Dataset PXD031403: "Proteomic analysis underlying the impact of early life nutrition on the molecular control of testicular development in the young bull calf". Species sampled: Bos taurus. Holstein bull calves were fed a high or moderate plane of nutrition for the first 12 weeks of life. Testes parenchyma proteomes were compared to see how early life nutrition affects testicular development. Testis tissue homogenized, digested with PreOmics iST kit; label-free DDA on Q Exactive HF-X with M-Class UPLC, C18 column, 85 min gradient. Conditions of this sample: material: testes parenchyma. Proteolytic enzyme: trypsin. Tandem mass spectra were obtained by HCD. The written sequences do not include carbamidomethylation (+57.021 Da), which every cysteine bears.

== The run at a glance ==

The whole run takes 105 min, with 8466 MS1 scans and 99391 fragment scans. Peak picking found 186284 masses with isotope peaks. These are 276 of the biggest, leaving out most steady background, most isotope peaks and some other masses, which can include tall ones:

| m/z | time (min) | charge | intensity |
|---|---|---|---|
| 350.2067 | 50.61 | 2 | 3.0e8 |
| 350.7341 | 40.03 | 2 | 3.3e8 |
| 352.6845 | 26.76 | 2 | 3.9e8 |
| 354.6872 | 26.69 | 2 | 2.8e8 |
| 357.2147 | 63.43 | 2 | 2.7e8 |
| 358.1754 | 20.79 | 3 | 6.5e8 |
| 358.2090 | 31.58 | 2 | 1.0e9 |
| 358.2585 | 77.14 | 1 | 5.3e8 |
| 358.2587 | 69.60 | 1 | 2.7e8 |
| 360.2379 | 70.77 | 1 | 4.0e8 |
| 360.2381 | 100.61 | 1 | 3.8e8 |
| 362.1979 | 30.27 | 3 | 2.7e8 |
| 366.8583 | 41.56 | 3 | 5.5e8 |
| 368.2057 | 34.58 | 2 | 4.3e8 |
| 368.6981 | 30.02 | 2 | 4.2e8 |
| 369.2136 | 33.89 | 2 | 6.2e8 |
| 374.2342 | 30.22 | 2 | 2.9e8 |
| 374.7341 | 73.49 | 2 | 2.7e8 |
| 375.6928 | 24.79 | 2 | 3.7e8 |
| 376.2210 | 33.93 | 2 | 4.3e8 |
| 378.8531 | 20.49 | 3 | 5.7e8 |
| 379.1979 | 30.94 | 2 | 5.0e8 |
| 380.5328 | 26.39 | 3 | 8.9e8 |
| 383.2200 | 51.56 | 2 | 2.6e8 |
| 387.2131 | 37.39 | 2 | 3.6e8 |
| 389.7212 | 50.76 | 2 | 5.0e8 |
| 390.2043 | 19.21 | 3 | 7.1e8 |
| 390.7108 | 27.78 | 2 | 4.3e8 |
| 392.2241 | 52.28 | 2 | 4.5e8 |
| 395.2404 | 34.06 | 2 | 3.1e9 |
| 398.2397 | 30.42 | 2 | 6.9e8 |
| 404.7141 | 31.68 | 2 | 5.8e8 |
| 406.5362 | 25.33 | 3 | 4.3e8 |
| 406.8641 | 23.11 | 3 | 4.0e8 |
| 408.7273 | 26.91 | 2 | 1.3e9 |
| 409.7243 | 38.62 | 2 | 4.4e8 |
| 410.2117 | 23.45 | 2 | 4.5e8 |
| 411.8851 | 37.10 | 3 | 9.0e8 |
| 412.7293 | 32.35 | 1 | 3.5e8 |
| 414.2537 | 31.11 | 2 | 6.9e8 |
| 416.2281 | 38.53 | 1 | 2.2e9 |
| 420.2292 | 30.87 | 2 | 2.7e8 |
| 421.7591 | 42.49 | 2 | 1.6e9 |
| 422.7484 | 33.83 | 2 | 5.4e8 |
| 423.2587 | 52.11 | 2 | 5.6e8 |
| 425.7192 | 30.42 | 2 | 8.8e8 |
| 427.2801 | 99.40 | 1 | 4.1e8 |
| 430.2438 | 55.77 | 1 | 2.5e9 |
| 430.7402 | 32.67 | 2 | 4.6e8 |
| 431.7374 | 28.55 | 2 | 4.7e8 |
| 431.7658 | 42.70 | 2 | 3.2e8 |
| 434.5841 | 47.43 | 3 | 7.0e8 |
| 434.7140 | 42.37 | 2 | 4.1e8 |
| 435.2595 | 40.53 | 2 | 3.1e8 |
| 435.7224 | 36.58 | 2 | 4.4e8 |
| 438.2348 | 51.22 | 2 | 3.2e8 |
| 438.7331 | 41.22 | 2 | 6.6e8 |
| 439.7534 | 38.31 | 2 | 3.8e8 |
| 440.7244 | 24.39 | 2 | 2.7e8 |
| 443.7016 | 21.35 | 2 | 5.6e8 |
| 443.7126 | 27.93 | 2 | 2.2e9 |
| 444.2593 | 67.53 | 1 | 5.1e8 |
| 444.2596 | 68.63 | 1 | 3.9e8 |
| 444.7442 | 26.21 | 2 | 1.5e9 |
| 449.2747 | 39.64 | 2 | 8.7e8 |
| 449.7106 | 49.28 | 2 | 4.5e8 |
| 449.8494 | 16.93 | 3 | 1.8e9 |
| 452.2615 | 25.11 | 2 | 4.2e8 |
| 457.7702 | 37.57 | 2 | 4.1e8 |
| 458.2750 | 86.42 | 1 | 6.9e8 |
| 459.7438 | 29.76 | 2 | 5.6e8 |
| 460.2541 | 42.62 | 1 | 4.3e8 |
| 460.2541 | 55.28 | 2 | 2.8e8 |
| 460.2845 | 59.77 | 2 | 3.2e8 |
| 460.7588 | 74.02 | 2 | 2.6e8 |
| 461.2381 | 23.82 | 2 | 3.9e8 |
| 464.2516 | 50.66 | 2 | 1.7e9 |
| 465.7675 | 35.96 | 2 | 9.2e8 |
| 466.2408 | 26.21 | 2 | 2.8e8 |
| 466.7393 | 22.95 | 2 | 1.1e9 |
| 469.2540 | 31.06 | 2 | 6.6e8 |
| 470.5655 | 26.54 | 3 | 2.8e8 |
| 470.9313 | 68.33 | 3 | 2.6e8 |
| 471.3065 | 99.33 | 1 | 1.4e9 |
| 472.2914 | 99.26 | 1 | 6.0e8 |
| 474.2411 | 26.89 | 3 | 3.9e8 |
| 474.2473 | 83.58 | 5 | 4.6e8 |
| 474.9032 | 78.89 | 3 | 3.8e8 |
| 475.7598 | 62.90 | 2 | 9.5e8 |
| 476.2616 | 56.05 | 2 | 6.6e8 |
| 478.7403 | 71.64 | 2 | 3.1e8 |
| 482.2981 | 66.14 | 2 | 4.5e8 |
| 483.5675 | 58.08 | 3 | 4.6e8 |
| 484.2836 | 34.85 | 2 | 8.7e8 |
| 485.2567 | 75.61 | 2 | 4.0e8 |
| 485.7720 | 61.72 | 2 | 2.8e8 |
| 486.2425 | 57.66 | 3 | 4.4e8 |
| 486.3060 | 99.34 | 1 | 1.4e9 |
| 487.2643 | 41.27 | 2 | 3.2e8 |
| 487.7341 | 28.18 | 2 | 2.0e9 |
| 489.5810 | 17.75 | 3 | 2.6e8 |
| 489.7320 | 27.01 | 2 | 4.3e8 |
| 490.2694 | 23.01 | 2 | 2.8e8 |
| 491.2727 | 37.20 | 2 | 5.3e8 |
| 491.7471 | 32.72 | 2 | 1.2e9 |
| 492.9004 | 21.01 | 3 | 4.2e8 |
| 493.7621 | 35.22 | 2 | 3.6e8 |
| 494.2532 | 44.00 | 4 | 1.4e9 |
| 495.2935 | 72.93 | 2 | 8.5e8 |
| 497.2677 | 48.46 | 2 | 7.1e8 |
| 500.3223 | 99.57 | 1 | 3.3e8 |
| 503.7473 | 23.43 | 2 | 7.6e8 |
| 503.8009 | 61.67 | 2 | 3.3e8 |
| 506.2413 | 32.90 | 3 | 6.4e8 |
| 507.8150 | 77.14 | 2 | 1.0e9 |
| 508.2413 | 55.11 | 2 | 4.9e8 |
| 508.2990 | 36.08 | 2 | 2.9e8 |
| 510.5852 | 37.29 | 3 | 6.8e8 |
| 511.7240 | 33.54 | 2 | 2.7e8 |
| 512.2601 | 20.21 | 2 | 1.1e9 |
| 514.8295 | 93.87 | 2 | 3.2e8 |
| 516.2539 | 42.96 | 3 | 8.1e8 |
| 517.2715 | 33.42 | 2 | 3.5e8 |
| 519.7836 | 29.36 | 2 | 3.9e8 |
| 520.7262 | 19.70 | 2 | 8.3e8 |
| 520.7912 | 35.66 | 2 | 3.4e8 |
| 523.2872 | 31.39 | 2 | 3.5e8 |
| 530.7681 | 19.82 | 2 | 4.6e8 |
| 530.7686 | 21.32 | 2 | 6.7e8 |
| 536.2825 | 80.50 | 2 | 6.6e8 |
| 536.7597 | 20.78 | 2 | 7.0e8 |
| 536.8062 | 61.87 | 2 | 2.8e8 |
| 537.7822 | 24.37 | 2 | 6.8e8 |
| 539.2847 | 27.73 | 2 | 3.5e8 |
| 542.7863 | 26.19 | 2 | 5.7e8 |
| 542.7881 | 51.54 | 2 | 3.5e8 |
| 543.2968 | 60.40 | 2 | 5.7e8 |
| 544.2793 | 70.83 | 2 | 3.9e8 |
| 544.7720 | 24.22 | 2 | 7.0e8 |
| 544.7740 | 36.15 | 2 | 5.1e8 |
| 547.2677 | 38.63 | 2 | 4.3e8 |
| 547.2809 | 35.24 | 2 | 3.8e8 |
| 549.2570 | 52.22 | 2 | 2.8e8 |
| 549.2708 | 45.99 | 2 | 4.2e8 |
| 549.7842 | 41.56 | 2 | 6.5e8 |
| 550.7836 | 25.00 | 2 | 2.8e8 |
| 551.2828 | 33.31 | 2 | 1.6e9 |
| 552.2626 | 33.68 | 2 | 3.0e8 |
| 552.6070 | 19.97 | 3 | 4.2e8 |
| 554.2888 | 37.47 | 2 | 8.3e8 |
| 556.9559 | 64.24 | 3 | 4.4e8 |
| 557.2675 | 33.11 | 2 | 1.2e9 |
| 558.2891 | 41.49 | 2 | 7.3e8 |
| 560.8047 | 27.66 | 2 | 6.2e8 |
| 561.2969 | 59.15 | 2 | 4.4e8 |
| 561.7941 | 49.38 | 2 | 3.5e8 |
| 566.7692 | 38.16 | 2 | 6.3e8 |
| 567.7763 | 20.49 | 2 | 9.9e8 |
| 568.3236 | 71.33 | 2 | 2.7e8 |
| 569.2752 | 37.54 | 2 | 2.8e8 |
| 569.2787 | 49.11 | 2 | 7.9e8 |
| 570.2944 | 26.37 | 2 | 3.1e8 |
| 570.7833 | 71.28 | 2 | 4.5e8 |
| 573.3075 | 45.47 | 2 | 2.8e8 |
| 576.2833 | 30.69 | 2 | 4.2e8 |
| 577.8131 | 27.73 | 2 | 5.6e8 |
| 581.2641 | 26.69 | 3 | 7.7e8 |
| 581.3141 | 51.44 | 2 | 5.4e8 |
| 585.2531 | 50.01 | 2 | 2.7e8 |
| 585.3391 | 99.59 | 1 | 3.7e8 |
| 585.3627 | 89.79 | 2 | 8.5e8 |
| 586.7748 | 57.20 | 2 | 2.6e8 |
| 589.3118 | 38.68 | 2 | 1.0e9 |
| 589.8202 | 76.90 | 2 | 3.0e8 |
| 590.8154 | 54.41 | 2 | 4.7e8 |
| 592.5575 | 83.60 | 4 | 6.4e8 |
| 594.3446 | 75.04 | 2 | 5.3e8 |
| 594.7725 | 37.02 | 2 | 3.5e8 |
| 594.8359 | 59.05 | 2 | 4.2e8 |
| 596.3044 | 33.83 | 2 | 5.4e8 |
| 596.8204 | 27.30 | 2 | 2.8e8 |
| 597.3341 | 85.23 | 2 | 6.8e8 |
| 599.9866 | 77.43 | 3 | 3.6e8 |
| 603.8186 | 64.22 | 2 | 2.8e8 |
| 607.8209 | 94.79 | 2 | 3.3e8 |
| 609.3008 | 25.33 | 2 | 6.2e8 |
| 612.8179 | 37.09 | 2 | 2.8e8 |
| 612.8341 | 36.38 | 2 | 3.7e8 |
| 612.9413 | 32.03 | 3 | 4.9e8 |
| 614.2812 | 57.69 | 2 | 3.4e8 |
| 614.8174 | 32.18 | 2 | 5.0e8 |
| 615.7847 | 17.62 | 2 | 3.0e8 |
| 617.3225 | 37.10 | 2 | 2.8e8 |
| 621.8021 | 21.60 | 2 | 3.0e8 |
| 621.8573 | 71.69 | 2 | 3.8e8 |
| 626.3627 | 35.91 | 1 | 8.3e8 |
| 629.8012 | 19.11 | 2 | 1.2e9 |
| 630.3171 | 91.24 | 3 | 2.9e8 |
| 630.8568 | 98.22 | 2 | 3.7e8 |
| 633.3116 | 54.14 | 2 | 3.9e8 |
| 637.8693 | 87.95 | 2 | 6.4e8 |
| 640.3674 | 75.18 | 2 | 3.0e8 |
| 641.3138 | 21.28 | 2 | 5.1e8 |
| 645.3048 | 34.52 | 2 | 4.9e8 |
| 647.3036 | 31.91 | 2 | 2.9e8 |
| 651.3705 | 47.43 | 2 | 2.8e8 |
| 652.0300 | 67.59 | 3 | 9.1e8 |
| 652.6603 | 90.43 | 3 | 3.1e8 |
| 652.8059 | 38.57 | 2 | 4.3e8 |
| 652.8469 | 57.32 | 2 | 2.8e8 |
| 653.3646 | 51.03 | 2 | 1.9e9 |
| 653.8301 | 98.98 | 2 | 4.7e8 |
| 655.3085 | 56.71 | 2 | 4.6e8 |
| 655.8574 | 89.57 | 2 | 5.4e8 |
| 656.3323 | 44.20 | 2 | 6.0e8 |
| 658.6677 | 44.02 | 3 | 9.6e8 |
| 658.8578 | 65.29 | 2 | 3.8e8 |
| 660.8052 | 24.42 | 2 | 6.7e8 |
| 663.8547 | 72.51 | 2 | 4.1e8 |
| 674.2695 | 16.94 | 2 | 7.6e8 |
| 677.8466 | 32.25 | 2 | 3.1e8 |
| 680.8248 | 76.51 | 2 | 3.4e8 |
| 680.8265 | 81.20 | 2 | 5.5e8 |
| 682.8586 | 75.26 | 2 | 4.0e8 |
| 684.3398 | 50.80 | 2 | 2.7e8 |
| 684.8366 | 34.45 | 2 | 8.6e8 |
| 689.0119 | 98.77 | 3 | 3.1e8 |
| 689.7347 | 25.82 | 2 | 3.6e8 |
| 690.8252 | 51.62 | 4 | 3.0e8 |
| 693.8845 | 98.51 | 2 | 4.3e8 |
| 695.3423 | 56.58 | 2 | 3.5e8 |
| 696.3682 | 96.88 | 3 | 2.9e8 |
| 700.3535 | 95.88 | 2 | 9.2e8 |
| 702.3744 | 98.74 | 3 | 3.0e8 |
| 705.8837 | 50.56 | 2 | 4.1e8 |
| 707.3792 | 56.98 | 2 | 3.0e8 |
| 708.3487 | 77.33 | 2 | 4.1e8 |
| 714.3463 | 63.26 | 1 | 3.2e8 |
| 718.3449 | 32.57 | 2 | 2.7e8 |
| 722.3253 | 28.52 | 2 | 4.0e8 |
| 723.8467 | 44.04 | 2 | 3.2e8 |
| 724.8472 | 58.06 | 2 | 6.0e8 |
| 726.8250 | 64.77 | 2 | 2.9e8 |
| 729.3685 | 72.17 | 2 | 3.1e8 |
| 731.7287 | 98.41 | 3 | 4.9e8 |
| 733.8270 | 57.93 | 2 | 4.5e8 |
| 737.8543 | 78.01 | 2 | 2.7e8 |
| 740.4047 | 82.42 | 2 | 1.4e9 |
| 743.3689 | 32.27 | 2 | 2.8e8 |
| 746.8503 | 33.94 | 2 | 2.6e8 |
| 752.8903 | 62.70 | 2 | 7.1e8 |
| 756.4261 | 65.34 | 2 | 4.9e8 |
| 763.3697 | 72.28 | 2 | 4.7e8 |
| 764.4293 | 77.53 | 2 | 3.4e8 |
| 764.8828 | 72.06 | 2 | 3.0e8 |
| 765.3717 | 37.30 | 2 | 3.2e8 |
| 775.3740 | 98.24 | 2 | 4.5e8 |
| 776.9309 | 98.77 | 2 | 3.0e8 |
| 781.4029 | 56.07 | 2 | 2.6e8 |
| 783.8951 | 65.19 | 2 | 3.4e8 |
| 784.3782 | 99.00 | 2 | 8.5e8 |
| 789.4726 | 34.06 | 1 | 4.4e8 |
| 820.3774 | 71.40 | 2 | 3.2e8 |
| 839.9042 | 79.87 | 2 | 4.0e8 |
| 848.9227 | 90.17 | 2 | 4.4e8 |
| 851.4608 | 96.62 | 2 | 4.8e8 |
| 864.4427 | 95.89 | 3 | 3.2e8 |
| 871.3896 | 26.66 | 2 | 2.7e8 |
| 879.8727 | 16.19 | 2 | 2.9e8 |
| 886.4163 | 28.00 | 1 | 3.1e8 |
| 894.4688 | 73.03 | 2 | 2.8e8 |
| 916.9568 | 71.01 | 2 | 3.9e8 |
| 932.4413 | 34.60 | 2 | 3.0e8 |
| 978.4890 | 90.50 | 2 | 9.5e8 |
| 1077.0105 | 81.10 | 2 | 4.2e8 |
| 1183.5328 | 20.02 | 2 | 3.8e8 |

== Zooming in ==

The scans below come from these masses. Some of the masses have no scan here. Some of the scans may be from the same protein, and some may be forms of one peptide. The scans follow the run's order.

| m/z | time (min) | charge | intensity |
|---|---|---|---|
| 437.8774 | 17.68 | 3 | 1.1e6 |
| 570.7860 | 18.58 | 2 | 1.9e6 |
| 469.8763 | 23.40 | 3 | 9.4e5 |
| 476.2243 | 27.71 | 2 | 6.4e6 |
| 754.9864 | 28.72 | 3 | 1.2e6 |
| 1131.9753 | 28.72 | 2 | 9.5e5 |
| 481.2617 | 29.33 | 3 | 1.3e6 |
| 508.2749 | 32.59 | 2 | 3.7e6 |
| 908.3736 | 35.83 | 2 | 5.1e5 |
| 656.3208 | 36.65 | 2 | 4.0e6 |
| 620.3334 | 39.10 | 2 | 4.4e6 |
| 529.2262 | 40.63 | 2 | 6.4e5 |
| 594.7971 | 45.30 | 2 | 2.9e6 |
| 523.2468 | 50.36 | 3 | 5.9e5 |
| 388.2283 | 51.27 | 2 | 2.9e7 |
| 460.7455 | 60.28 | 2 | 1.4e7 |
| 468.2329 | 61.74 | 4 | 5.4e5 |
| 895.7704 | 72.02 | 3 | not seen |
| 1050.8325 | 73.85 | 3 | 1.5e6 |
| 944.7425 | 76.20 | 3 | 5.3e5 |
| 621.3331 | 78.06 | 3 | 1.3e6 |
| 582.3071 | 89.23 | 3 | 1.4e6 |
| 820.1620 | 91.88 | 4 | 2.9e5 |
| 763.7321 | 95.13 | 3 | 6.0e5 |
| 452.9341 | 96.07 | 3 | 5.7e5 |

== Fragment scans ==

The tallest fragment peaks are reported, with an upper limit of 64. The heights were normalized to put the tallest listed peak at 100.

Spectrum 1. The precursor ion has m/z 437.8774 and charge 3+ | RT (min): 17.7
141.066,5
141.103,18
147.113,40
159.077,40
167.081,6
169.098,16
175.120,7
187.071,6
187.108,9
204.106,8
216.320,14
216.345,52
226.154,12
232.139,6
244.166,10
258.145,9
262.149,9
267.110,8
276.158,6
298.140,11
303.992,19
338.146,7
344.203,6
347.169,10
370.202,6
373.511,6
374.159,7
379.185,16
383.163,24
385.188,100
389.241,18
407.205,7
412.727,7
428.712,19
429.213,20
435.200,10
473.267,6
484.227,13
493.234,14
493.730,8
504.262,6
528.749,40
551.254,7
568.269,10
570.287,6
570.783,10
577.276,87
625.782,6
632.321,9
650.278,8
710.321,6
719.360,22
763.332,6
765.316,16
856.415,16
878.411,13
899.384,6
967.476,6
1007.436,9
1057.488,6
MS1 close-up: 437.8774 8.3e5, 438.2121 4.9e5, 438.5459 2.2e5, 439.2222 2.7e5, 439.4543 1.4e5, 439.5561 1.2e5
Matched peaks: [(147.113, "y1"), (276.158, "y2"), (389.241, "y3"), (504.262, "y4"), (632.321, "y5"), (719.360, "y6"), (856.415, "y7"), (428.712, "y7^2+"), (493.234, "y8^2+"), (528.749, "y9^2+"), (577.276, "y10^2+"), (385.188, "y10^3+"), (159.077, "b2"), (258.145, "y2-18"), (484.227, "y8-18^2+"), (568.269, "y10-18^2+"), (141.066, "b2-18"), (298.140, "int(PAE)"), (338.146, "int(AEH)"), (435.200, "int(PAEH)"), (429.213, "y7^2+ isotope")]
Suggested sequence: ASPAEHSQDLEK [99%]
Source protein: Zinc finger CCCH-type containing, antiviral 1 like (ZC3HAV1L, A0A3Q1M007)

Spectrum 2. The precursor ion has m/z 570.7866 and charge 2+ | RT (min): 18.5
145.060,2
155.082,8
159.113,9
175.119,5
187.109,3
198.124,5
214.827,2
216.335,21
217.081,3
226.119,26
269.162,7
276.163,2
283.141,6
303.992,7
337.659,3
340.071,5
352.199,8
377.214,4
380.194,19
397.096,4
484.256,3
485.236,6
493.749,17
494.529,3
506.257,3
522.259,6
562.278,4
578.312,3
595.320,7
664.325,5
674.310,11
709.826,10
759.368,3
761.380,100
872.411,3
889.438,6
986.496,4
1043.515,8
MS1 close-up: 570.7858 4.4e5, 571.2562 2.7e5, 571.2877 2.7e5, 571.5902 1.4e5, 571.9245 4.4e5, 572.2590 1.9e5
Matched peaks: [(175.119, "y1"), (377.214, "y3"), (506.257, "y4"), (664.325, "y6"), (761.380, "y7"), (889.438, "y8"), (986.496, "y9"), (493.749, "y9^2+"), (1043.515, "y10"), (522.259, "y10^2+"), (155.082, "b2"), (380.194, "b4"), (872.411, "y8-17"), (485.236, "y9-17^2+"), (352.199, "a4"), (562.278, "precursor-17^2+"), (198.124, "int(PQ-28)"), (226.119, "int(PQ)"), (283.141, "int(GPQ)")]
Suggested sequence: PGPQPSAETTR [99%]
Source protein: Beta-arrestin-2 (ARRB2, P32120)

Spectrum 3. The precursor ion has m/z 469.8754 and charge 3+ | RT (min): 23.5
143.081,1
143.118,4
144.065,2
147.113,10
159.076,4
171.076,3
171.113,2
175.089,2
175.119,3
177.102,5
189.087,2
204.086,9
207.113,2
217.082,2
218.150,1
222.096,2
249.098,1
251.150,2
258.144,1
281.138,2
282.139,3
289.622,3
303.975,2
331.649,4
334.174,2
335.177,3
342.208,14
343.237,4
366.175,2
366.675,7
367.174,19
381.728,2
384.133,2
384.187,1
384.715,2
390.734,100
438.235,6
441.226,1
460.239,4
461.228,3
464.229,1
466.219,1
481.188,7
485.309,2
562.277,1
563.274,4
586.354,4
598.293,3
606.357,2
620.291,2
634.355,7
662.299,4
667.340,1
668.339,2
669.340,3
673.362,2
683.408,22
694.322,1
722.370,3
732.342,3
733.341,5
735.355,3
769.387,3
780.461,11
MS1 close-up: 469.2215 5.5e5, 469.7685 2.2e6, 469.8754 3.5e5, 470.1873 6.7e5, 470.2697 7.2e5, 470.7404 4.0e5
Matched peaks: [(175.119, "y1"), (662.299, "y5"), (331.649, "y5^2+"), (733.341, "y6"), (367.174, "y6^2+"), (464.229, "y8^2+"), (384.133, "b3"), (481.188, "b4"), (289.622, "b5^2+"), (598.293, "y5-64")]
Suggested sequence: HMDPPPAPM(+15.99)QDR [90%]
Source protein: Microtubule associated protein 1B (MAP1B, A0A3Q1MTY6)

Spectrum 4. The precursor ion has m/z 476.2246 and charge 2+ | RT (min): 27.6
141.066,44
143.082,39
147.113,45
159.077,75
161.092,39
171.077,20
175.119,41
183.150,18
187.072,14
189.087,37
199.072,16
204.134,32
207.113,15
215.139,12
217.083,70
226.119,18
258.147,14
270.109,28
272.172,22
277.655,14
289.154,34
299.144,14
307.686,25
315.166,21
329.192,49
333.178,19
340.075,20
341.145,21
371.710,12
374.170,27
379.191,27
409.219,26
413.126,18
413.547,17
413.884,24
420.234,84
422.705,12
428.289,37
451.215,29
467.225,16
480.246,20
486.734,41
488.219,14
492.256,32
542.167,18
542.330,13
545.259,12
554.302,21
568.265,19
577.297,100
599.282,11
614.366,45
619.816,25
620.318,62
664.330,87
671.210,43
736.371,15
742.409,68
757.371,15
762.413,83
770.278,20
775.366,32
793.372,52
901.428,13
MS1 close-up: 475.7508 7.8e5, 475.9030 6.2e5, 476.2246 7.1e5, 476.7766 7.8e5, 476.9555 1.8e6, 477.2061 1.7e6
Matched peaks: [(147.113, "y1"), (204.134, "y2"), (333.178, "y3"), (480.246, "y4"), (577.297, "y5"), (289.154, "y5^2+"), (664.330, "y6"), (793.372, "y7"), (159.077, "b2"), (315.166, "y3-18"), (775.366, "y7-18"), (141.066, "b2-18"), (270.109, "b3-18"), (374.170, "int(PFE)")]
Suggested sequence: GTESPFEGK [99%]
Source protein: Microtubule associated protein 1B (MAP1B, A0A3Q1MTY6)
Apparently also in the isolation window: DCHEEVYAGSHQYPGR, 4+, precursor 476.95. Ions: y1 175.119, y3 329.192, b3 413.126, y4 492.256, b4 542.167, y5 620.318, b5 671.210, y6 757.371, b6 770.278, y8 901.428

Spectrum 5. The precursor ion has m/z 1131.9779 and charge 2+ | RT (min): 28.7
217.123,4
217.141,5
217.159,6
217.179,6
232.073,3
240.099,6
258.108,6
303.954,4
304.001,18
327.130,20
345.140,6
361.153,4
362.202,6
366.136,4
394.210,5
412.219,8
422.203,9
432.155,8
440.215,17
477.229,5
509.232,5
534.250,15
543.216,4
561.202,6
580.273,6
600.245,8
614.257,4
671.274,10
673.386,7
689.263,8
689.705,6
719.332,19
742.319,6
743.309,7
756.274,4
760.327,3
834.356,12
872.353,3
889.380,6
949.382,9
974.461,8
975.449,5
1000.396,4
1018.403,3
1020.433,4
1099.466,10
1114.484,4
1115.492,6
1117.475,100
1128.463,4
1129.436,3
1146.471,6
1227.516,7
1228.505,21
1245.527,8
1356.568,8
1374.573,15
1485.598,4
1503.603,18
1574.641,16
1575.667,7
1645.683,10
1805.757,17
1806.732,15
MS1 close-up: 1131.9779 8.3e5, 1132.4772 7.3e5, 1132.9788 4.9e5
Matched peaks: [(362.202, "y3"), (477.229, "y4"), (534.250, "y5"), (719.332, "y7"), (834.356, "y8"), (949.382, "y9"), (1020.433, "y10"), (1117.475, "y11"), (1245.527, "y12"), (1374.573, "y13"), (1503.603, "y14"), (1574.641, "y15"), (1645.683, "y16"), (258.108, "b2"), (345.140, "b3"), (760.327, "b7"), (889.380, "b8"), (1018.403, "b9"), (1146.471, "b10"), (1099.466, "y11-18"), (1227.516, "y12-18"), (1228.505, "y12-17"), (614.257, "y12-18^2+"), (1356.568, "y13-18"), (1485.598, "y14-18"), (240.099, "b2-18"), (327.130, "b3-18"), (440.215, "b4-18"), (600.245, "b5-18"), (671.274, "b6-18"), (742.319, "b7-18"), (743.309, "b7-17"), (872.353, "b8-17"), (1000.396, "b9-18"), (1128.463, "b10-18"), (1129.436, "b10-17"), (232.073, "int(CA)"), (361.153, "int(SIC)"), (432.155, "int(CAAE)")]
Suggested sequence: EQSICAAEEQPADDGQGDTNK [99%]
Source protein: Translocation protein SEC63 homolog (SEC63, A0AAA9TG38)

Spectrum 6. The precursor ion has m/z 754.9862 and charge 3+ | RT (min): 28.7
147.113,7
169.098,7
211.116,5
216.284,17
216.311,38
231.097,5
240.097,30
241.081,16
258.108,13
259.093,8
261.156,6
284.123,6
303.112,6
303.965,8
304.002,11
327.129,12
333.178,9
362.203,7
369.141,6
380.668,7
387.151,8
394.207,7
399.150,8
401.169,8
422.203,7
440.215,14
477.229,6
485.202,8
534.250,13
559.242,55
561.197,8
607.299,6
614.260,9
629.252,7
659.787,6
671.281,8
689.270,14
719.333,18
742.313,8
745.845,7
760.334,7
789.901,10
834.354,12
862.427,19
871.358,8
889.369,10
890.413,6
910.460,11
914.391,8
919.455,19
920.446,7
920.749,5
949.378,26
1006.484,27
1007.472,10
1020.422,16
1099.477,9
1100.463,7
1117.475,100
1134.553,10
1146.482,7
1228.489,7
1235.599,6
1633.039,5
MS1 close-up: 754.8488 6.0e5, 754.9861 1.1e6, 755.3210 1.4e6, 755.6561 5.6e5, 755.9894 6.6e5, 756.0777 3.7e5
Same neutral mass as scan 5, at another charge and at about the same time. The peaks in common include that scan's y3, y4, y5, y7, y8, y9, y10 and y11.
Matched peaks: [(147.113, "y1"), (261.156, "y2"), (362.203, "y3"), (477.229, "y4"), (534.250, "y5"), (719.333, "y7"), (834.354, "y8"), (949.378, "y9"), (1020.422, "y10"), (1117.475, "y11"), (559.242, "y11^2+"), (258.108, "b2"), (760.334, "b7"), (889.369, "b8"), (1146.482, "b10"), (1099.477, "y11-18"), (1100.463, "y11-17"), (1228.489, "y12-17"), (614.260, "y12-18^2+"), (240.097, "b2-18"), (241.081, "b2-17"), (327.129, "b3-18"), (440.215, "b4-18"), (671.281, "b6-18"), (742.313, "b7-18"), (871.358, "b8-18"), (169.098, "int(PA)"), (231.097, "int(EE-28)"), (259.093, "int(EE)"), (284.123, "int(PAD)"), (303.112, "int(CAA)"), (369.141, "int(EEQ-18)"), (387.151, "int(EEQ)"), (399.150, "int(PADD)"), (401.169, "int(AAEE)")]
Suggested sequence: EQSICAAEEQPADDGQGDTNK [99%]
Source protein: Translocation protein SEC63 homolog (SEC63, A0AAA9TG38)

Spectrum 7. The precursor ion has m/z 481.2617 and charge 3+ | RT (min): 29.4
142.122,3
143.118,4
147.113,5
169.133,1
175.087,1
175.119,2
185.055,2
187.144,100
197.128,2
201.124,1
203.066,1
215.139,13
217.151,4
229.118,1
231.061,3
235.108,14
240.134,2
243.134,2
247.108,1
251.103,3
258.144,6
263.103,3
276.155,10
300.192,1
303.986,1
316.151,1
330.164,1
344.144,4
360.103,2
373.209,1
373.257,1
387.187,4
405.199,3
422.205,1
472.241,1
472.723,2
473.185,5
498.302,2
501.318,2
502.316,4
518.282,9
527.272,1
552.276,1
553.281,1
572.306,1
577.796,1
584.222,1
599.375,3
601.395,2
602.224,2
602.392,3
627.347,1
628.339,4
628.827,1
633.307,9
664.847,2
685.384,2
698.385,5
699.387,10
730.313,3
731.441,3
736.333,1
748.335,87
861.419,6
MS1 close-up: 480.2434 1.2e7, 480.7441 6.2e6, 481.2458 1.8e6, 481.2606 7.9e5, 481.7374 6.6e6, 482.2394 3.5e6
Matched peaks: none made
Suggested sequence: no reliable match
Seems to contain ions of: TIDDLEEK, 2+, precursor 481.74. Ions: y1 147.113, b2 215.139, y2 276.155, b3 330.164, y3 405.199, y4 518.282, y5 633.307, y6 748.335, y7 861.419

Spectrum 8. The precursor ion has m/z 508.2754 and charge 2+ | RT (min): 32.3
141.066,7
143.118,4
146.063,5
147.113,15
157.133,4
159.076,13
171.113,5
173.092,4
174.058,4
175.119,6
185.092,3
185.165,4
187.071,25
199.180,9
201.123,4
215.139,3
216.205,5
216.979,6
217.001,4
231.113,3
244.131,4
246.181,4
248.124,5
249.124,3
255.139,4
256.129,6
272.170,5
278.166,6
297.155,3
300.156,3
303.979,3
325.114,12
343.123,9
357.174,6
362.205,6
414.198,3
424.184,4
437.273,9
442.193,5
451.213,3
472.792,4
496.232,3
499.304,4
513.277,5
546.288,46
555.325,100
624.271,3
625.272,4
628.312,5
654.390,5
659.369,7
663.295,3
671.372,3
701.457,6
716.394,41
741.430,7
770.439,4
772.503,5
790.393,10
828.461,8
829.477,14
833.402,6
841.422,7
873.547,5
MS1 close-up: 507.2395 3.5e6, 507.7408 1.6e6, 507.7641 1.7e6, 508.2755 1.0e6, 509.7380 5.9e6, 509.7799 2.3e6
Matched peaks: [(147.113, "y1"), (362.205, "y4"), (546.288, "y6"), (659.369, "y7"), (716.394, "y8"), (829.477, "y9"), (187.071, "b2"), (300.156, "b3"), (357.174, "b4"), (159.076, "a2")]
Suggested sequence: GEIGLP(+15.99)ASAGK [75%]
Source protein: Collagen type IV alpha 6 chain (COL4A6, F1MJY9), if the peptide is right

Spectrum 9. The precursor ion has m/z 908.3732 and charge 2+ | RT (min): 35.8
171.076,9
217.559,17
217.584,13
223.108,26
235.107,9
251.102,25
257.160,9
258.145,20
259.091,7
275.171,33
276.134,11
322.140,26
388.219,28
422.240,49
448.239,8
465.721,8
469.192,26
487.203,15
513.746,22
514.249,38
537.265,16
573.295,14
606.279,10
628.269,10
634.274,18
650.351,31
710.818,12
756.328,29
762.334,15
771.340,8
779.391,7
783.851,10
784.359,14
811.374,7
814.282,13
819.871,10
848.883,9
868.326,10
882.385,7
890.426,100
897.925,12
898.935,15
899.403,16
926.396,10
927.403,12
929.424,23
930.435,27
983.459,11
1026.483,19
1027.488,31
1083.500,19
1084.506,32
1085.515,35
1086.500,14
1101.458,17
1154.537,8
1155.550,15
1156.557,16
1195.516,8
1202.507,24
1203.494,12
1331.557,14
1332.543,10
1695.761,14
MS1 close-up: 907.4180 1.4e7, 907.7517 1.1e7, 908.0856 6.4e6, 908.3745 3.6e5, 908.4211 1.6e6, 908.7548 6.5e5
Matched peaks: [(448.239, "y4"), (771.340, "y6"), (899.403, "y7"), (1101.458, "y9"), (1202.507, "y10"), (1331.557, "y11"), (251.102, "b2"), (322.140, "b3"), (258.145, "y2-18"), (882.385, "y7-17"), (223.108, "a2")]
Suggested sequence: SYAYETSDQCYTAEK [99%]
Source protein: Microtubule associated protein 1B (MAP1B, A0A3Q1MTY6)

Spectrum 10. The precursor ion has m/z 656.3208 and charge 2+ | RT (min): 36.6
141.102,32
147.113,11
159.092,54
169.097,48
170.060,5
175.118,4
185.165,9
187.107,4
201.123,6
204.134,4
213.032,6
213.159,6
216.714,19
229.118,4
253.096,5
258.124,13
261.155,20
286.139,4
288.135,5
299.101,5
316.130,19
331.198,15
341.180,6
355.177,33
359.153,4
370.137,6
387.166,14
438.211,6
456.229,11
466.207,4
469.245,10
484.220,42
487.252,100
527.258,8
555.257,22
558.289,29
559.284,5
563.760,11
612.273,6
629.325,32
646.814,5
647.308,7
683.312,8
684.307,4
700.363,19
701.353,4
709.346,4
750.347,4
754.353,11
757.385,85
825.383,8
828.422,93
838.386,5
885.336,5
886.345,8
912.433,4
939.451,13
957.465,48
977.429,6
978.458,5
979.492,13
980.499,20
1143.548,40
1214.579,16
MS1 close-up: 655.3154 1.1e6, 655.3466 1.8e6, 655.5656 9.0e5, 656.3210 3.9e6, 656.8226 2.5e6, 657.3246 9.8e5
Matched peaks: [(147.113, "y1"), (204.134, "y2"), (261.155, "y3"), (487.252, "y5"), (558.289, "y6"), (629.325, "y7"), (700.363, "y8"), (757.385, "y9"), (828.422, "y10"), (957.465, "y11"), (1143.548, "y12"), (1214.579, "y13"), (169.097, "b2"), (355.177, "b3"), (484.220, "b4"), (555.257, "b5"), (612.273, "b6"), (683.312, "b7"), (754.353, "b8"), (825.383, "b9"), (187.107, "y2-17"), (469.245, "y5-18"), (939.451, "y11-18"), (563.760, "y12-17^2+"), (466.207, "b4-18"), (141.102, "a2"), (527.258, "a5"), (258.124, "int(AW)"), (288.135, "int(WE-28)"), (316.130, "int(WE)"), (387.166, "int(AWE)"), (159.092, "imm W")]
Suggested sequence: PAWEAGAAAPEGGK [99%]
Source protein: LOC508963 protein (OTULIN, A6QLU9)

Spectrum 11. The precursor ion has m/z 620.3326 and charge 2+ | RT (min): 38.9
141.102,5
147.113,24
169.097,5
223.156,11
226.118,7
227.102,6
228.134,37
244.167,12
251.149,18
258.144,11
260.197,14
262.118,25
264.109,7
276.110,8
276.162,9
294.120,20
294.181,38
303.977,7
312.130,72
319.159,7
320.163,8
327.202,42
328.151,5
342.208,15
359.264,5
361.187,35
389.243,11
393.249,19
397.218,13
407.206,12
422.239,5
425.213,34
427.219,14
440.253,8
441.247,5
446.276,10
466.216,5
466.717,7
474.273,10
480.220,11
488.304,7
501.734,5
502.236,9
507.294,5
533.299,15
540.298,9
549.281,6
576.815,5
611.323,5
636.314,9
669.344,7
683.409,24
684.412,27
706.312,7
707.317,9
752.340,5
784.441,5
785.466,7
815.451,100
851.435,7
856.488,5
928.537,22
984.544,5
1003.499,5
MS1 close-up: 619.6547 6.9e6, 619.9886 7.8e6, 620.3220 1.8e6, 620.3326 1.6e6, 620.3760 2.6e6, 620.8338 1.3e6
Matched peaks: [(147.113, "y1"), (389.243, "y3"), (488.304, "y4"), (815.451, "y7"), (928.537, "y8"), (533.299, "y9^2+"), (576.815, "y10^2+"), (312.130, "b3"), (425.213, "b4"), (851.435, "b8"), (258.144, "y2-18"), (294.120, "b3-18"), (407.206, "b4-18"), (397.218, "a4"), (611.323, "precursor-18^2+"), (328.151, "int(PTE)"), (427.219, "int(PTEV)"), (540.298, "int(PTEVI)"), (669.344, "int(PTEVIE)")]
Suggested sequence: SSHLPTEVIEK [99%]
Source protein: Microtubule associated protein 1B (MAP1B, A0A3Q1MTY6)

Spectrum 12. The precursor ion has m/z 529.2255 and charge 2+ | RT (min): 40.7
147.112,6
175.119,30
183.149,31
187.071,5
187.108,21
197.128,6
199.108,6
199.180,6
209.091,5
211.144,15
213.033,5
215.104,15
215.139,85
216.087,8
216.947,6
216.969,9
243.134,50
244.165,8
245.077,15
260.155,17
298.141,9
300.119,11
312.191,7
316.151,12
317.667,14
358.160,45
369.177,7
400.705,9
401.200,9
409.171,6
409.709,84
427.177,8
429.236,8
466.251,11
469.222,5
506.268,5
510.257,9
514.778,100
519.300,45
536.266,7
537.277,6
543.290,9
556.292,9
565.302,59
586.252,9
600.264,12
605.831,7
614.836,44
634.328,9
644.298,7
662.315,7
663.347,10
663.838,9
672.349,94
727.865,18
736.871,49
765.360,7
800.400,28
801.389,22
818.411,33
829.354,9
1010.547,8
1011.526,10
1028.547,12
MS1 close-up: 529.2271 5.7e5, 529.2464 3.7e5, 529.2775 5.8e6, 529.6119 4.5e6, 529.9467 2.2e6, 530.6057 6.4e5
Matched peaks: [(175.119, "y1"), (469.222, "y3"), (600.264, "y4"), (536.266, "y4-64")]
Suggested sequence: GGDEVMFM(+15.99)R [80%]; or GGDEVM(+15.99)FMR [10%]
Source protein: Translocation protein SEC63 homolog (SEC63, A0AAA9TG38)

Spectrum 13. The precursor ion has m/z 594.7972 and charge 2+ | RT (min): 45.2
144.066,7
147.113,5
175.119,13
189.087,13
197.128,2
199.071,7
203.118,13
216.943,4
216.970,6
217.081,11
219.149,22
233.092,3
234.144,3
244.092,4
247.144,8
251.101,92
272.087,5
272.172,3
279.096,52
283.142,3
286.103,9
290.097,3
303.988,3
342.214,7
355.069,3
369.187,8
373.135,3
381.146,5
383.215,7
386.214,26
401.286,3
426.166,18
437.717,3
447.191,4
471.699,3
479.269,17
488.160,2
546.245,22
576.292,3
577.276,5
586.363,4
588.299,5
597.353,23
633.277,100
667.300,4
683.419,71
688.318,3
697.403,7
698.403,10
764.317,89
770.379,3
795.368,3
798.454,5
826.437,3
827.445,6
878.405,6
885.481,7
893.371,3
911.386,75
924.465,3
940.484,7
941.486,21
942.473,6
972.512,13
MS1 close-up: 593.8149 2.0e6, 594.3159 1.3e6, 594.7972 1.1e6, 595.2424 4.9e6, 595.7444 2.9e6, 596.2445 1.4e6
Matched peaks: [(175.119, "y1"), (401.286, "y3"), (586.363, "y5"), (683.419, "y6"), (342.214, "y6^2+"), (798.454, "y7"), (885.481, "y8"), (972.512, "y9"), (217.081, "b2"), (199.071, "b2-18"), (286.103, "b3-18"), (373.135, "b4-18"), (488.160, "b5-18"), (189.087, "a2")]
Suggested sequence: DTSSDPGQLLR [99%]
Source protein: LOC508963 protein (OTULIN, A6QLU9)
Apparently also in the isolation window: DYFMSCPNR, 2+, precursor 595.24. Ions: b2 279.096, y3 386.214, b3 426.166, y4 546.245, y5 633.277, y6 764.317, y7 911.386

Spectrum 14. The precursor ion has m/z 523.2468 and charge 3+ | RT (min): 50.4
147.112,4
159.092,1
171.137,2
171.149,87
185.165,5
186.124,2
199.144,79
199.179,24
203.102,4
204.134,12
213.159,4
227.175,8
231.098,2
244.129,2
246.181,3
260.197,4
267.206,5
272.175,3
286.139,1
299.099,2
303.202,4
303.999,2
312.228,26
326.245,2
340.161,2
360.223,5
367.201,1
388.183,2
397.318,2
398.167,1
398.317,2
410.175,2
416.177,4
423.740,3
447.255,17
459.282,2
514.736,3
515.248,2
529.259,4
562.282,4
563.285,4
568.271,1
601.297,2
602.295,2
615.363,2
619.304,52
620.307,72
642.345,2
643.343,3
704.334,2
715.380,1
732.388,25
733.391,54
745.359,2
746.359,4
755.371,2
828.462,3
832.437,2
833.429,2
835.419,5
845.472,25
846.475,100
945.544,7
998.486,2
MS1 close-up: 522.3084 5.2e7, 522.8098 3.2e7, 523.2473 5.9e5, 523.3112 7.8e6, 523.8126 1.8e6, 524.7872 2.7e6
Matched peaks: [(147.112, "y1"), (260.197, "y2"), (835.419, "y7"), (998.486, "y8"), (568.271, "y9^2+"), (231.098, "b2"), (203.102, "a2")]
Suggested sequence: TETTHYPESFDLK [90%]
Source protein: DNA topoisomerase (TOP3B, A0A3Q1LUZ8)

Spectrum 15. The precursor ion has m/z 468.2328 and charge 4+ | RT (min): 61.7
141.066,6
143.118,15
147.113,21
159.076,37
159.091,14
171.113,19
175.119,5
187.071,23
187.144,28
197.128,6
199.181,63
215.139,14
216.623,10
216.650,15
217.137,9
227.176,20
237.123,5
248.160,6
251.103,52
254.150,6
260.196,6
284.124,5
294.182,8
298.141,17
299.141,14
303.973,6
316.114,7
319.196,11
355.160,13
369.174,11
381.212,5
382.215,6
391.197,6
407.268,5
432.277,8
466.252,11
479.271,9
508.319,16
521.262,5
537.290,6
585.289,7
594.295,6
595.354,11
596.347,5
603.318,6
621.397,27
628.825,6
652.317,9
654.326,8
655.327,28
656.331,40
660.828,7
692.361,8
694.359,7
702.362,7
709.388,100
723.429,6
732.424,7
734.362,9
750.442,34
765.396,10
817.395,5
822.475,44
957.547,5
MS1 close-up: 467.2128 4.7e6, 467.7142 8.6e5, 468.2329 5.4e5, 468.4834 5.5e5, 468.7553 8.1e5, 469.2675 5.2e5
Matched peaks: [(175.119, "y1"), (723.429, "y6"), (957.547, "y8"), (479.271, "y8^2+"), (603.318, "y10^2+"), (660.828, "y11^2+"), (734.362, "y12^2+"), (159.076, "b2"), (628.825, "y11-64^2+"), (652.317, "y11-17^2+"), (702.362, "y12-64^2+"), (141.066, "b2-18")]
Suggested sequence: ASMLFDTM(+15.99)PHHLALNR [90%]
Source protein: Microtubule associated protein 1B (MAP1B, A0A3Q1MTY6)

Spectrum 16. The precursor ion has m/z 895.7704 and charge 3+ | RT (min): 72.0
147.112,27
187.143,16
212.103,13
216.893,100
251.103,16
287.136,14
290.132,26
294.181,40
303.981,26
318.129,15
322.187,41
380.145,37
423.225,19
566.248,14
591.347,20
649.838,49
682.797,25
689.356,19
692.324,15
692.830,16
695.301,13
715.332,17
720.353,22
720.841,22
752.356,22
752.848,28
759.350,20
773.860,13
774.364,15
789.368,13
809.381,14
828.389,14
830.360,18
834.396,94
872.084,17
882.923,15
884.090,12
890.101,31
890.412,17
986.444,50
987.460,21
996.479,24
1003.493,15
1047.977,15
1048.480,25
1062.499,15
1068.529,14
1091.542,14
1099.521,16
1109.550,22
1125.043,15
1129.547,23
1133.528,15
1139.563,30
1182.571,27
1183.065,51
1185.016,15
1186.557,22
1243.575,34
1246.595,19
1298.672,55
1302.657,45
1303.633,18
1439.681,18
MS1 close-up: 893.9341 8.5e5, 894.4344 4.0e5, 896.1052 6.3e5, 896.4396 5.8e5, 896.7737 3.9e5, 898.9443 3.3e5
Matched peaks: [(147.112, "y1"), (294.181, "y2"), (591.347, "y5"), (1068.529, "y9"), (1139.563, "y10"), (1302.657, "y11"), (1439.681, "y12"), (720.353, "y12^2+"), (1125.043, "y19^2+"), (1182.571, "y20^2+"), (834.396, "y21^3+"), (872.084, "y22^3+"), (322.187, "b3"), (566.248, "b5"), (695.301, "b6"), (996.479, "b9"), (1109.550, "b10"), (1246.595, "b11"), (692.324, "b12^2+"), (773.860, "b13^2+"), (809.381, "b14^2+"), (882.923, "b15^2+"), (1047.977, "b18^2+"), (1091.542, "b10-18"), (890.101, "precursor-17^3+"), (318.129, "int(EST)"), (692.830, "b12^2+ isotope"), (774.364, "b13^2+ isotope"), (1048.480, "b18^2+ isotope"), (1183.065, "y20^2+ isotope")]
Suggested sequence: ALHDEESTIIHHYAFSENPTVFK [99%]
Source protein: Beta-1,3-glucosyltransferase (B3GLCT, A0AAA9TL60)
Apparently also in the isolation window: ATGGPYGSLGVDYEFEK, 2+, precursor 895.42. Ions: b4 287.136, y3 423.225, y5 715.332, y6 830.360, y8 986.444, y9 1099.521, y10 1186.557, y11 1243.575

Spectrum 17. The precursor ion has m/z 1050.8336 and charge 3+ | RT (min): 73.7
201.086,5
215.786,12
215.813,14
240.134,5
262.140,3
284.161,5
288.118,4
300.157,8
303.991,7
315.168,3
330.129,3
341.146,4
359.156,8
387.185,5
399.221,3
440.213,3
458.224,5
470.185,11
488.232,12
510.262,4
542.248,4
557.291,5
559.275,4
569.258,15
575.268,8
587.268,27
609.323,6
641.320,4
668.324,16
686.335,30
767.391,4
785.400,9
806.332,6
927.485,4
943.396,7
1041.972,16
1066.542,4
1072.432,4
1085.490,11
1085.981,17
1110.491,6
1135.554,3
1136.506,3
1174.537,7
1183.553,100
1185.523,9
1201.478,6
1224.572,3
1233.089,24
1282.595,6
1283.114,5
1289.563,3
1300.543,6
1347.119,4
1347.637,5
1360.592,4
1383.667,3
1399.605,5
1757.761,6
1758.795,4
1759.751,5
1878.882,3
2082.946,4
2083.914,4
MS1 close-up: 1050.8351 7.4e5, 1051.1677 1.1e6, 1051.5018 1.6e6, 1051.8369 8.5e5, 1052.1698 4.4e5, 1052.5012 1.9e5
Matched peaks: [(262.140, "y2"), (488.232, "y4"), (575.268, "y5"), (806.332, "y7"), (943.396, "y8"), (1072.432, "y9"), (1201.478, "y10"), (1300.543, "y11"), (1399.605, "y12"), (1757.761, "y15"), (2082.946, "y18"), (1041.972, "y18^2+"), (1085.490, "y19^2+"), (1183.553, "y21^2+"), (1233.089, "y22^2+"), (1282.595, "y23^2+"), (1347.119, "y24^2+"), (387.185, "b4"), (458.224, "b5"), (587.268, "b6"), (686.335, "b7"), (785.400, "b8"), (1174.537, "y21-18^2+"), (1224.572, "y22-17^2+"), (240.134, "b3-18"), (440.213, "b5-18"), (569.258, "b6-18"), (668.324, "b7-18"), (767.391, "b8-18"), (559.275, "a6"), (201.086, "int(AE)"), (284.161, "int(PVS)"), (288.118, "int(SAE)"), (300.157, "int(AEV)"), (330.129, "int(EAE)"), (341.146, "int(TQE-18)"), (359.156, "int(TQE)"), (399.221, "int(AEVV)"), (609.323, "int(PVSPEV)")]
Suggested sequence: VSAEAEVVPVSPEVTQEVVEEHCASPEDK [99%]
Source protein: Microtubule associated protein 1B (MAP1B, A0A3Q1MTY6)

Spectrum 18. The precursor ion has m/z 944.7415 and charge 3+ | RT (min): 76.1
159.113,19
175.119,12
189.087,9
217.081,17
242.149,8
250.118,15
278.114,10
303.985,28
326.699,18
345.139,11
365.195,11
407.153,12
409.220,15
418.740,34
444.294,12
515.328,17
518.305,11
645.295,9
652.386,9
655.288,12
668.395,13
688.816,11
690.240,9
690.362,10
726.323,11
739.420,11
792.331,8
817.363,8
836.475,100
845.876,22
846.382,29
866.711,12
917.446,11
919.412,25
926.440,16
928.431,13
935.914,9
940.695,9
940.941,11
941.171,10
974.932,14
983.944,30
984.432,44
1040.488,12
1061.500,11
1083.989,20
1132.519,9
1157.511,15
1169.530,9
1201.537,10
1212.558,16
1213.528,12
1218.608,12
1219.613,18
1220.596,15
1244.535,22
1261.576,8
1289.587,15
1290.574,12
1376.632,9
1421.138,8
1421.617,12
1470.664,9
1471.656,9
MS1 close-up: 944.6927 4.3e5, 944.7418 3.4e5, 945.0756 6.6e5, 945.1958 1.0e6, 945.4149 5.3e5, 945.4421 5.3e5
Matched peaks: [(175.119, "y1"), (409.220, "y3"), (655.288, "y5"), (726.323, "y6"), (926.440, "y8"), (1289.587, "y11"), (645.295, "y11^2+"), (1376.632, "y12"), (688.816, "y12^2+"), (817.363, "y14^2+"), (845.876, "y15^2+"), (919.412, "y16^2+"), (983.944, "y17^2+"), (1040.488, "y18^2+"), (1083.989, "y19^2+"), (1157.511, "y20^2+"), (1244.535, "y22^2+"), (217.081, "b2"), (345.139, "b3"), (974.932, "y17-18^2+"), (189.087, "a2"), (846.382, "y15^2+ isotope")]
Suggested sequence: SEQSSM(+15.99)SIEFGQESPEHSLAMDFSR [99%]
Source protein: Microtubule associated protein 1B (MAP1B, A0A3Q1MTY6)

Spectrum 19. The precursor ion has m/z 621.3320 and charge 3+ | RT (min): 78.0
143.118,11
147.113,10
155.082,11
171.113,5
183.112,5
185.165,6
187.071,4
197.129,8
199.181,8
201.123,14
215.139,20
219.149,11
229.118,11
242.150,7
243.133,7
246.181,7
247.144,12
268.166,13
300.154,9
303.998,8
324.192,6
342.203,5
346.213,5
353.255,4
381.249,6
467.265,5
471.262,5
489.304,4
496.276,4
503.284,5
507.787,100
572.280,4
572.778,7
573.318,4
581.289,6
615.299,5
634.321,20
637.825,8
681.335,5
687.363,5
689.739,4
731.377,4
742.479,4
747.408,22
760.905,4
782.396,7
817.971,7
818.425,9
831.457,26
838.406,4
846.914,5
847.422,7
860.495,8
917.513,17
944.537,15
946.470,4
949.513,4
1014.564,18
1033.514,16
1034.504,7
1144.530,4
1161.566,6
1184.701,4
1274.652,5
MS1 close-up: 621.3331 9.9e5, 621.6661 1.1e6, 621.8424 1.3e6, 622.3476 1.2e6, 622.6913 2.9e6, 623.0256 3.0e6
Matched peaks: [(147.113, "y1"), (246.181, "y2"), (731.377, "y6"), (818.425, "y7"), (946.470, "y8"), (1033.514, "y9"), (1161.566, "y10"), (581.289, "y10^2+"), (1274.652, "y11"), (637.825, "y11^2+"), (687.363, "y12^2+"), (760.905, "y13^2+"), (243.133, "b2"), (342.203, "b3"), (1144.530, "y10-17"), (572.280, "y10-18^2+"), (572.778, "y10-17^2+"), (324.192, "b3-18"), (471.262, "b4-18"), (215.139, "a2"), (346.213, "int(VFV)")]
Suggested sequence: EIVFVIQSQSNSFHVK [99%]
Source protein: Beta-1,3-glucosyltransferase (B3GLCT, A0AAA9TL60)
Apparently also in the isolation window: LDPGLIMEQVK, 2+, precursor 621.84. Ions: b2 229.118, b5 496.276, y4 503.284, y5 634.321, y6 747.408, y7 860.495, y8 917.513, y9 1014.564

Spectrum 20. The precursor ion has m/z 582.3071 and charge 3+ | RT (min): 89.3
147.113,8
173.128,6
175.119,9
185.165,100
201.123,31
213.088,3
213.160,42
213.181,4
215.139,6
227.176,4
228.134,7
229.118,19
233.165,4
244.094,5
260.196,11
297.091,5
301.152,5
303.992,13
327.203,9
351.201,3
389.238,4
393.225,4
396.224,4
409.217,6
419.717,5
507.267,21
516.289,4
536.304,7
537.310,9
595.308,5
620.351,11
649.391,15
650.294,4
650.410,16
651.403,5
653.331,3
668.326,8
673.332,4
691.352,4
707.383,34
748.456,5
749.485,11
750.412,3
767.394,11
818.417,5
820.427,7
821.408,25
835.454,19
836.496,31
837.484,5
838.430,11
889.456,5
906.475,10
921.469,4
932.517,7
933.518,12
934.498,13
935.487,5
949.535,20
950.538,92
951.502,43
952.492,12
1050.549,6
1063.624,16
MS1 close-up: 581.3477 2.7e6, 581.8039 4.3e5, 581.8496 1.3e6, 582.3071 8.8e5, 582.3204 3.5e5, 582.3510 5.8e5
Matched peaks: [(175.119, "y1"), (393.225, "y3"), (507.267, "y4"), (620.351, "y5"), (707.383, "y6"), (906.475, "y8"), (668.326, "b7"), (767.394, "b8"), (838.430, "b9"), (818.417, "y7-17"), (409.217, "y7-18^2+"), (889.456, "y8-17"), (820.427, "b9-18")]
Suggested sequence: SPDPLGTVAAQSLNFAR isolated at M+1 [99%]
Source protein: TSC22 domain family member 4 (TSC22D4, E1BFH5)

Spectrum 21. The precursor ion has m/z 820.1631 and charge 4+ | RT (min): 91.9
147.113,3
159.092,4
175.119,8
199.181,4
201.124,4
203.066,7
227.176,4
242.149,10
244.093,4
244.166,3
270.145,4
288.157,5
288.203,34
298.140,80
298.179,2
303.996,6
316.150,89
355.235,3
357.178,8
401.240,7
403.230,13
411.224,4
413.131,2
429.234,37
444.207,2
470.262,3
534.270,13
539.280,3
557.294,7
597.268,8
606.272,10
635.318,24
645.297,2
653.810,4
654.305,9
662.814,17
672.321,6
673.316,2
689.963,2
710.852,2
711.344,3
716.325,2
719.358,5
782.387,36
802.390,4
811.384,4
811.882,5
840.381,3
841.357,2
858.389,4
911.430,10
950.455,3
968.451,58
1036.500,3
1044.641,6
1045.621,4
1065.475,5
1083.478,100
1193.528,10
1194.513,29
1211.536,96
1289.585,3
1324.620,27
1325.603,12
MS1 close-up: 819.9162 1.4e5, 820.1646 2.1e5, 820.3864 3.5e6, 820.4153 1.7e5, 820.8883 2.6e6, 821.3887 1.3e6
Matched peaks: [(175.119, "y1"), (288.203, "y2"), (782.387, "y13^2+"), (201.124, "b2"), (716.325, "b13^2+")]
Suggested sequence: LSQTSNVDKEEEAVAIEM(+15.99)NEPVQLTFALR [60%]
Source protein: Proliferating cell nuclear antigen (PCNA, Q3ZBW4), if the peptide is right
Apparently also in the isolation window: DSLLQDGEFTMDLR, 2+, precursor 820.38. Ions: b2 203.066, b3 316.150, y3 403.230, b4 429.234, y4 534.270, b5 557.294, y5 635.318, b6 672.321, b8 858.389, y7 911.430, y8 968.451, y9 1083.478, y10 1211.536, y11 1324.620

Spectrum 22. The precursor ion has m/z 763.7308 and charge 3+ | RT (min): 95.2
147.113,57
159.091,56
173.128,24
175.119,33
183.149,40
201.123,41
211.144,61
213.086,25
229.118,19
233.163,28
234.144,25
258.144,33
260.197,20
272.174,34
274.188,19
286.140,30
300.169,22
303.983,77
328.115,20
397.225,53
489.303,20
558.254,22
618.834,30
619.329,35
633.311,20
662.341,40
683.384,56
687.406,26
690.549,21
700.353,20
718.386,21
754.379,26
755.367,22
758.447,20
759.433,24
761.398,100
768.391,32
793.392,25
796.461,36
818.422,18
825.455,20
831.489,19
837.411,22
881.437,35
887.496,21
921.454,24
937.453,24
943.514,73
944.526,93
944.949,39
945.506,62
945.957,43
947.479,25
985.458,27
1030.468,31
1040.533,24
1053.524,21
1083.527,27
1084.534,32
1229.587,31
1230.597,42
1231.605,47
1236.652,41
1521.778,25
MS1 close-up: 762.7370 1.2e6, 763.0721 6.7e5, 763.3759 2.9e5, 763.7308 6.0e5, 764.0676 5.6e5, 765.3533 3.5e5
Matched peaks: [(147.113, "y1"), (234.144, "y2"), (489.303, "y5"), (683.384, "y7"), (796.461, "y8"), (1236.652, "y12"), (618.834, "y12^2+"), (662.341, "y13^2+"), (1521.778, "y15"), (761.398, "y15^2+"), (211.144, "b2"), (397.225, "b3"), (768.391, "b6"), (1053.524, "b9"), (201.123, "y4-17^2+"), (881.437, "y17-18^2+"), (183.149, "a2"), (286.140, "int(PTS)"), (328.115, "int(PDD)"), (558.254, "int(WIEE)"), (159.091, "imm W")]
Suggested sequence: PLWIEEPTSPDDILGHAAISK [99%]
Source protein: Mitochondrial enolase superfamily member 1 (ENOSF1, Q2KIA9)

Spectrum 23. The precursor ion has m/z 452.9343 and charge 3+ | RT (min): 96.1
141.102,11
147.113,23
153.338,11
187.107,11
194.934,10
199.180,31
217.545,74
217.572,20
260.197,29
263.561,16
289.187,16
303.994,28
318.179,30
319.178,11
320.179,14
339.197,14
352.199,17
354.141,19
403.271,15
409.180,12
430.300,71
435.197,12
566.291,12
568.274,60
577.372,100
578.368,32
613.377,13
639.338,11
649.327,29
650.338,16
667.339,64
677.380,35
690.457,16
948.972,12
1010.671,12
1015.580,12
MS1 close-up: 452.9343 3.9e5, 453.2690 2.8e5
Matched peaks: [(147.113, "y1"), (260.197, "y2"), (430.300, "y4"), (577.372, "y5"), (289.187, "y5^2+"), (690.457, "y6"), (352.199, "b3"), (568.274, "b5"), (667.339, "b6"), (649.327, "b6-18"), (318.179, "int(LFG)"), (354.141, "int(HTD)")]
Suggested sequence: TIHTDVLFGLLK [99%]
Source protein: ATP-dependent RNA helicase DHX8 (DHX8, F1MEM4)

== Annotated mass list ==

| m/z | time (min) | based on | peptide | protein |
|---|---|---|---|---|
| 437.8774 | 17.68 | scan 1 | ASPAEHSQDLEK | ZC3HAV1L |
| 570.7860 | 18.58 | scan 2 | PGPQPSAETTR | ARRB2 |
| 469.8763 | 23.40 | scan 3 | HMDPPPAPM(+15.99)QDR | MAP1B |
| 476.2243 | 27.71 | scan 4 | GTESPFEGK | MAP1B |
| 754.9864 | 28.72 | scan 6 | EQSICAAEEQPADDGQGDTNK | SEC63 |
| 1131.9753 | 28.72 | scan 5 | EQSICAAEEQPADDGQGDTNK | SEC63 |
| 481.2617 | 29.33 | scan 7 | unlabelled | - |
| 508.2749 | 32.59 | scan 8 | GEIGLP(+15.99)ASAGK (uncertain) | COL4A6, if the peptide is right |
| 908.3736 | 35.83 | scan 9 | SYAYETSDQCYTAEK | MAP1B |
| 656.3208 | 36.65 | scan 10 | PAWEAGAAAPEGGK | OTULIN |
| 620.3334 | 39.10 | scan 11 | SSHLPTEVIEK | MAP1B |
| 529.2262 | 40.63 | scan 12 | GGDEVMFM(+15.99)R (site uncertain) | SEC63 |
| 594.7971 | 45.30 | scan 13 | DTSSDPGQLLR | OTULIN |
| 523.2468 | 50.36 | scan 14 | TETTHYPESFDLK | TOP3B |
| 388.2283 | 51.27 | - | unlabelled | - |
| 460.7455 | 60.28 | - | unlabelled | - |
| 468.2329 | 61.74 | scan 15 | ASMLFDTM(+15.99)PHHLALNR | MAP1B |
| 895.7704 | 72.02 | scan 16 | ALHDEESTIIHHYAFSENPTVFK | B3GLCT |
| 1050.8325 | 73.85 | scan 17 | VSAEAEVVPVSPEVTQEVVEEHCASPEDK | MAP1B |
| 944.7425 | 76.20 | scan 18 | SEQSSM(+15.99)SIEFGQESPEHSLAMDFSR | MAP1B |
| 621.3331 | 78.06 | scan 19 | EIVFVIQSQSNSFHVK | B3GLCT |
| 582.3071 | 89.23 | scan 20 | SPDPLGTVAAQSLNFAR isolated at M+1 | TSC22D4 |
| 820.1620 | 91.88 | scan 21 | LSQTSNVDKEEEAVAIEM(+15.99)NEPVQLTFALR (uncertain) | PCNA, if the peptide is right |
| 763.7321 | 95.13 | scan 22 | PLWIEEPTSPDDILGHAAISK | ENOSF1 |
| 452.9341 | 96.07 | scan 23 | TIHTDVLFGLLK | DHX8 |

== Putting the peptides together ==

- Scans 3, 4, 9, 11, 15, 17 and 18: 7 peptides of Microtubule associated protein 1B (MAP1B, A0A3Q1MTY6). These scans cover residues 1282-1310, 1339-1349, 1418-1426, 1635-1659, 1829-1844, 2051-2065 and 2192-2203 of its 2463 residues.
- Scans 5, 6 and 12: 2 peptides of Translocation protein SEC63 homolog (SEC63, A0AAA9TG38). These scans cover residues 218-226 and 568-588 of its 842 residues.
- Scans 10 and 13: 2 peptides of LOC508963 protein (OTULIN, A6QLU9). These scans cover residues 21-34 and 264-274 of its 352 residues.
- Scans 16 and 19: 2 peptides of Beta-1,3-glucosyltransferase (B3GLCT, A0AAA9TL60). These scans cover residues 58-73 and 161-183 of its 499 residues.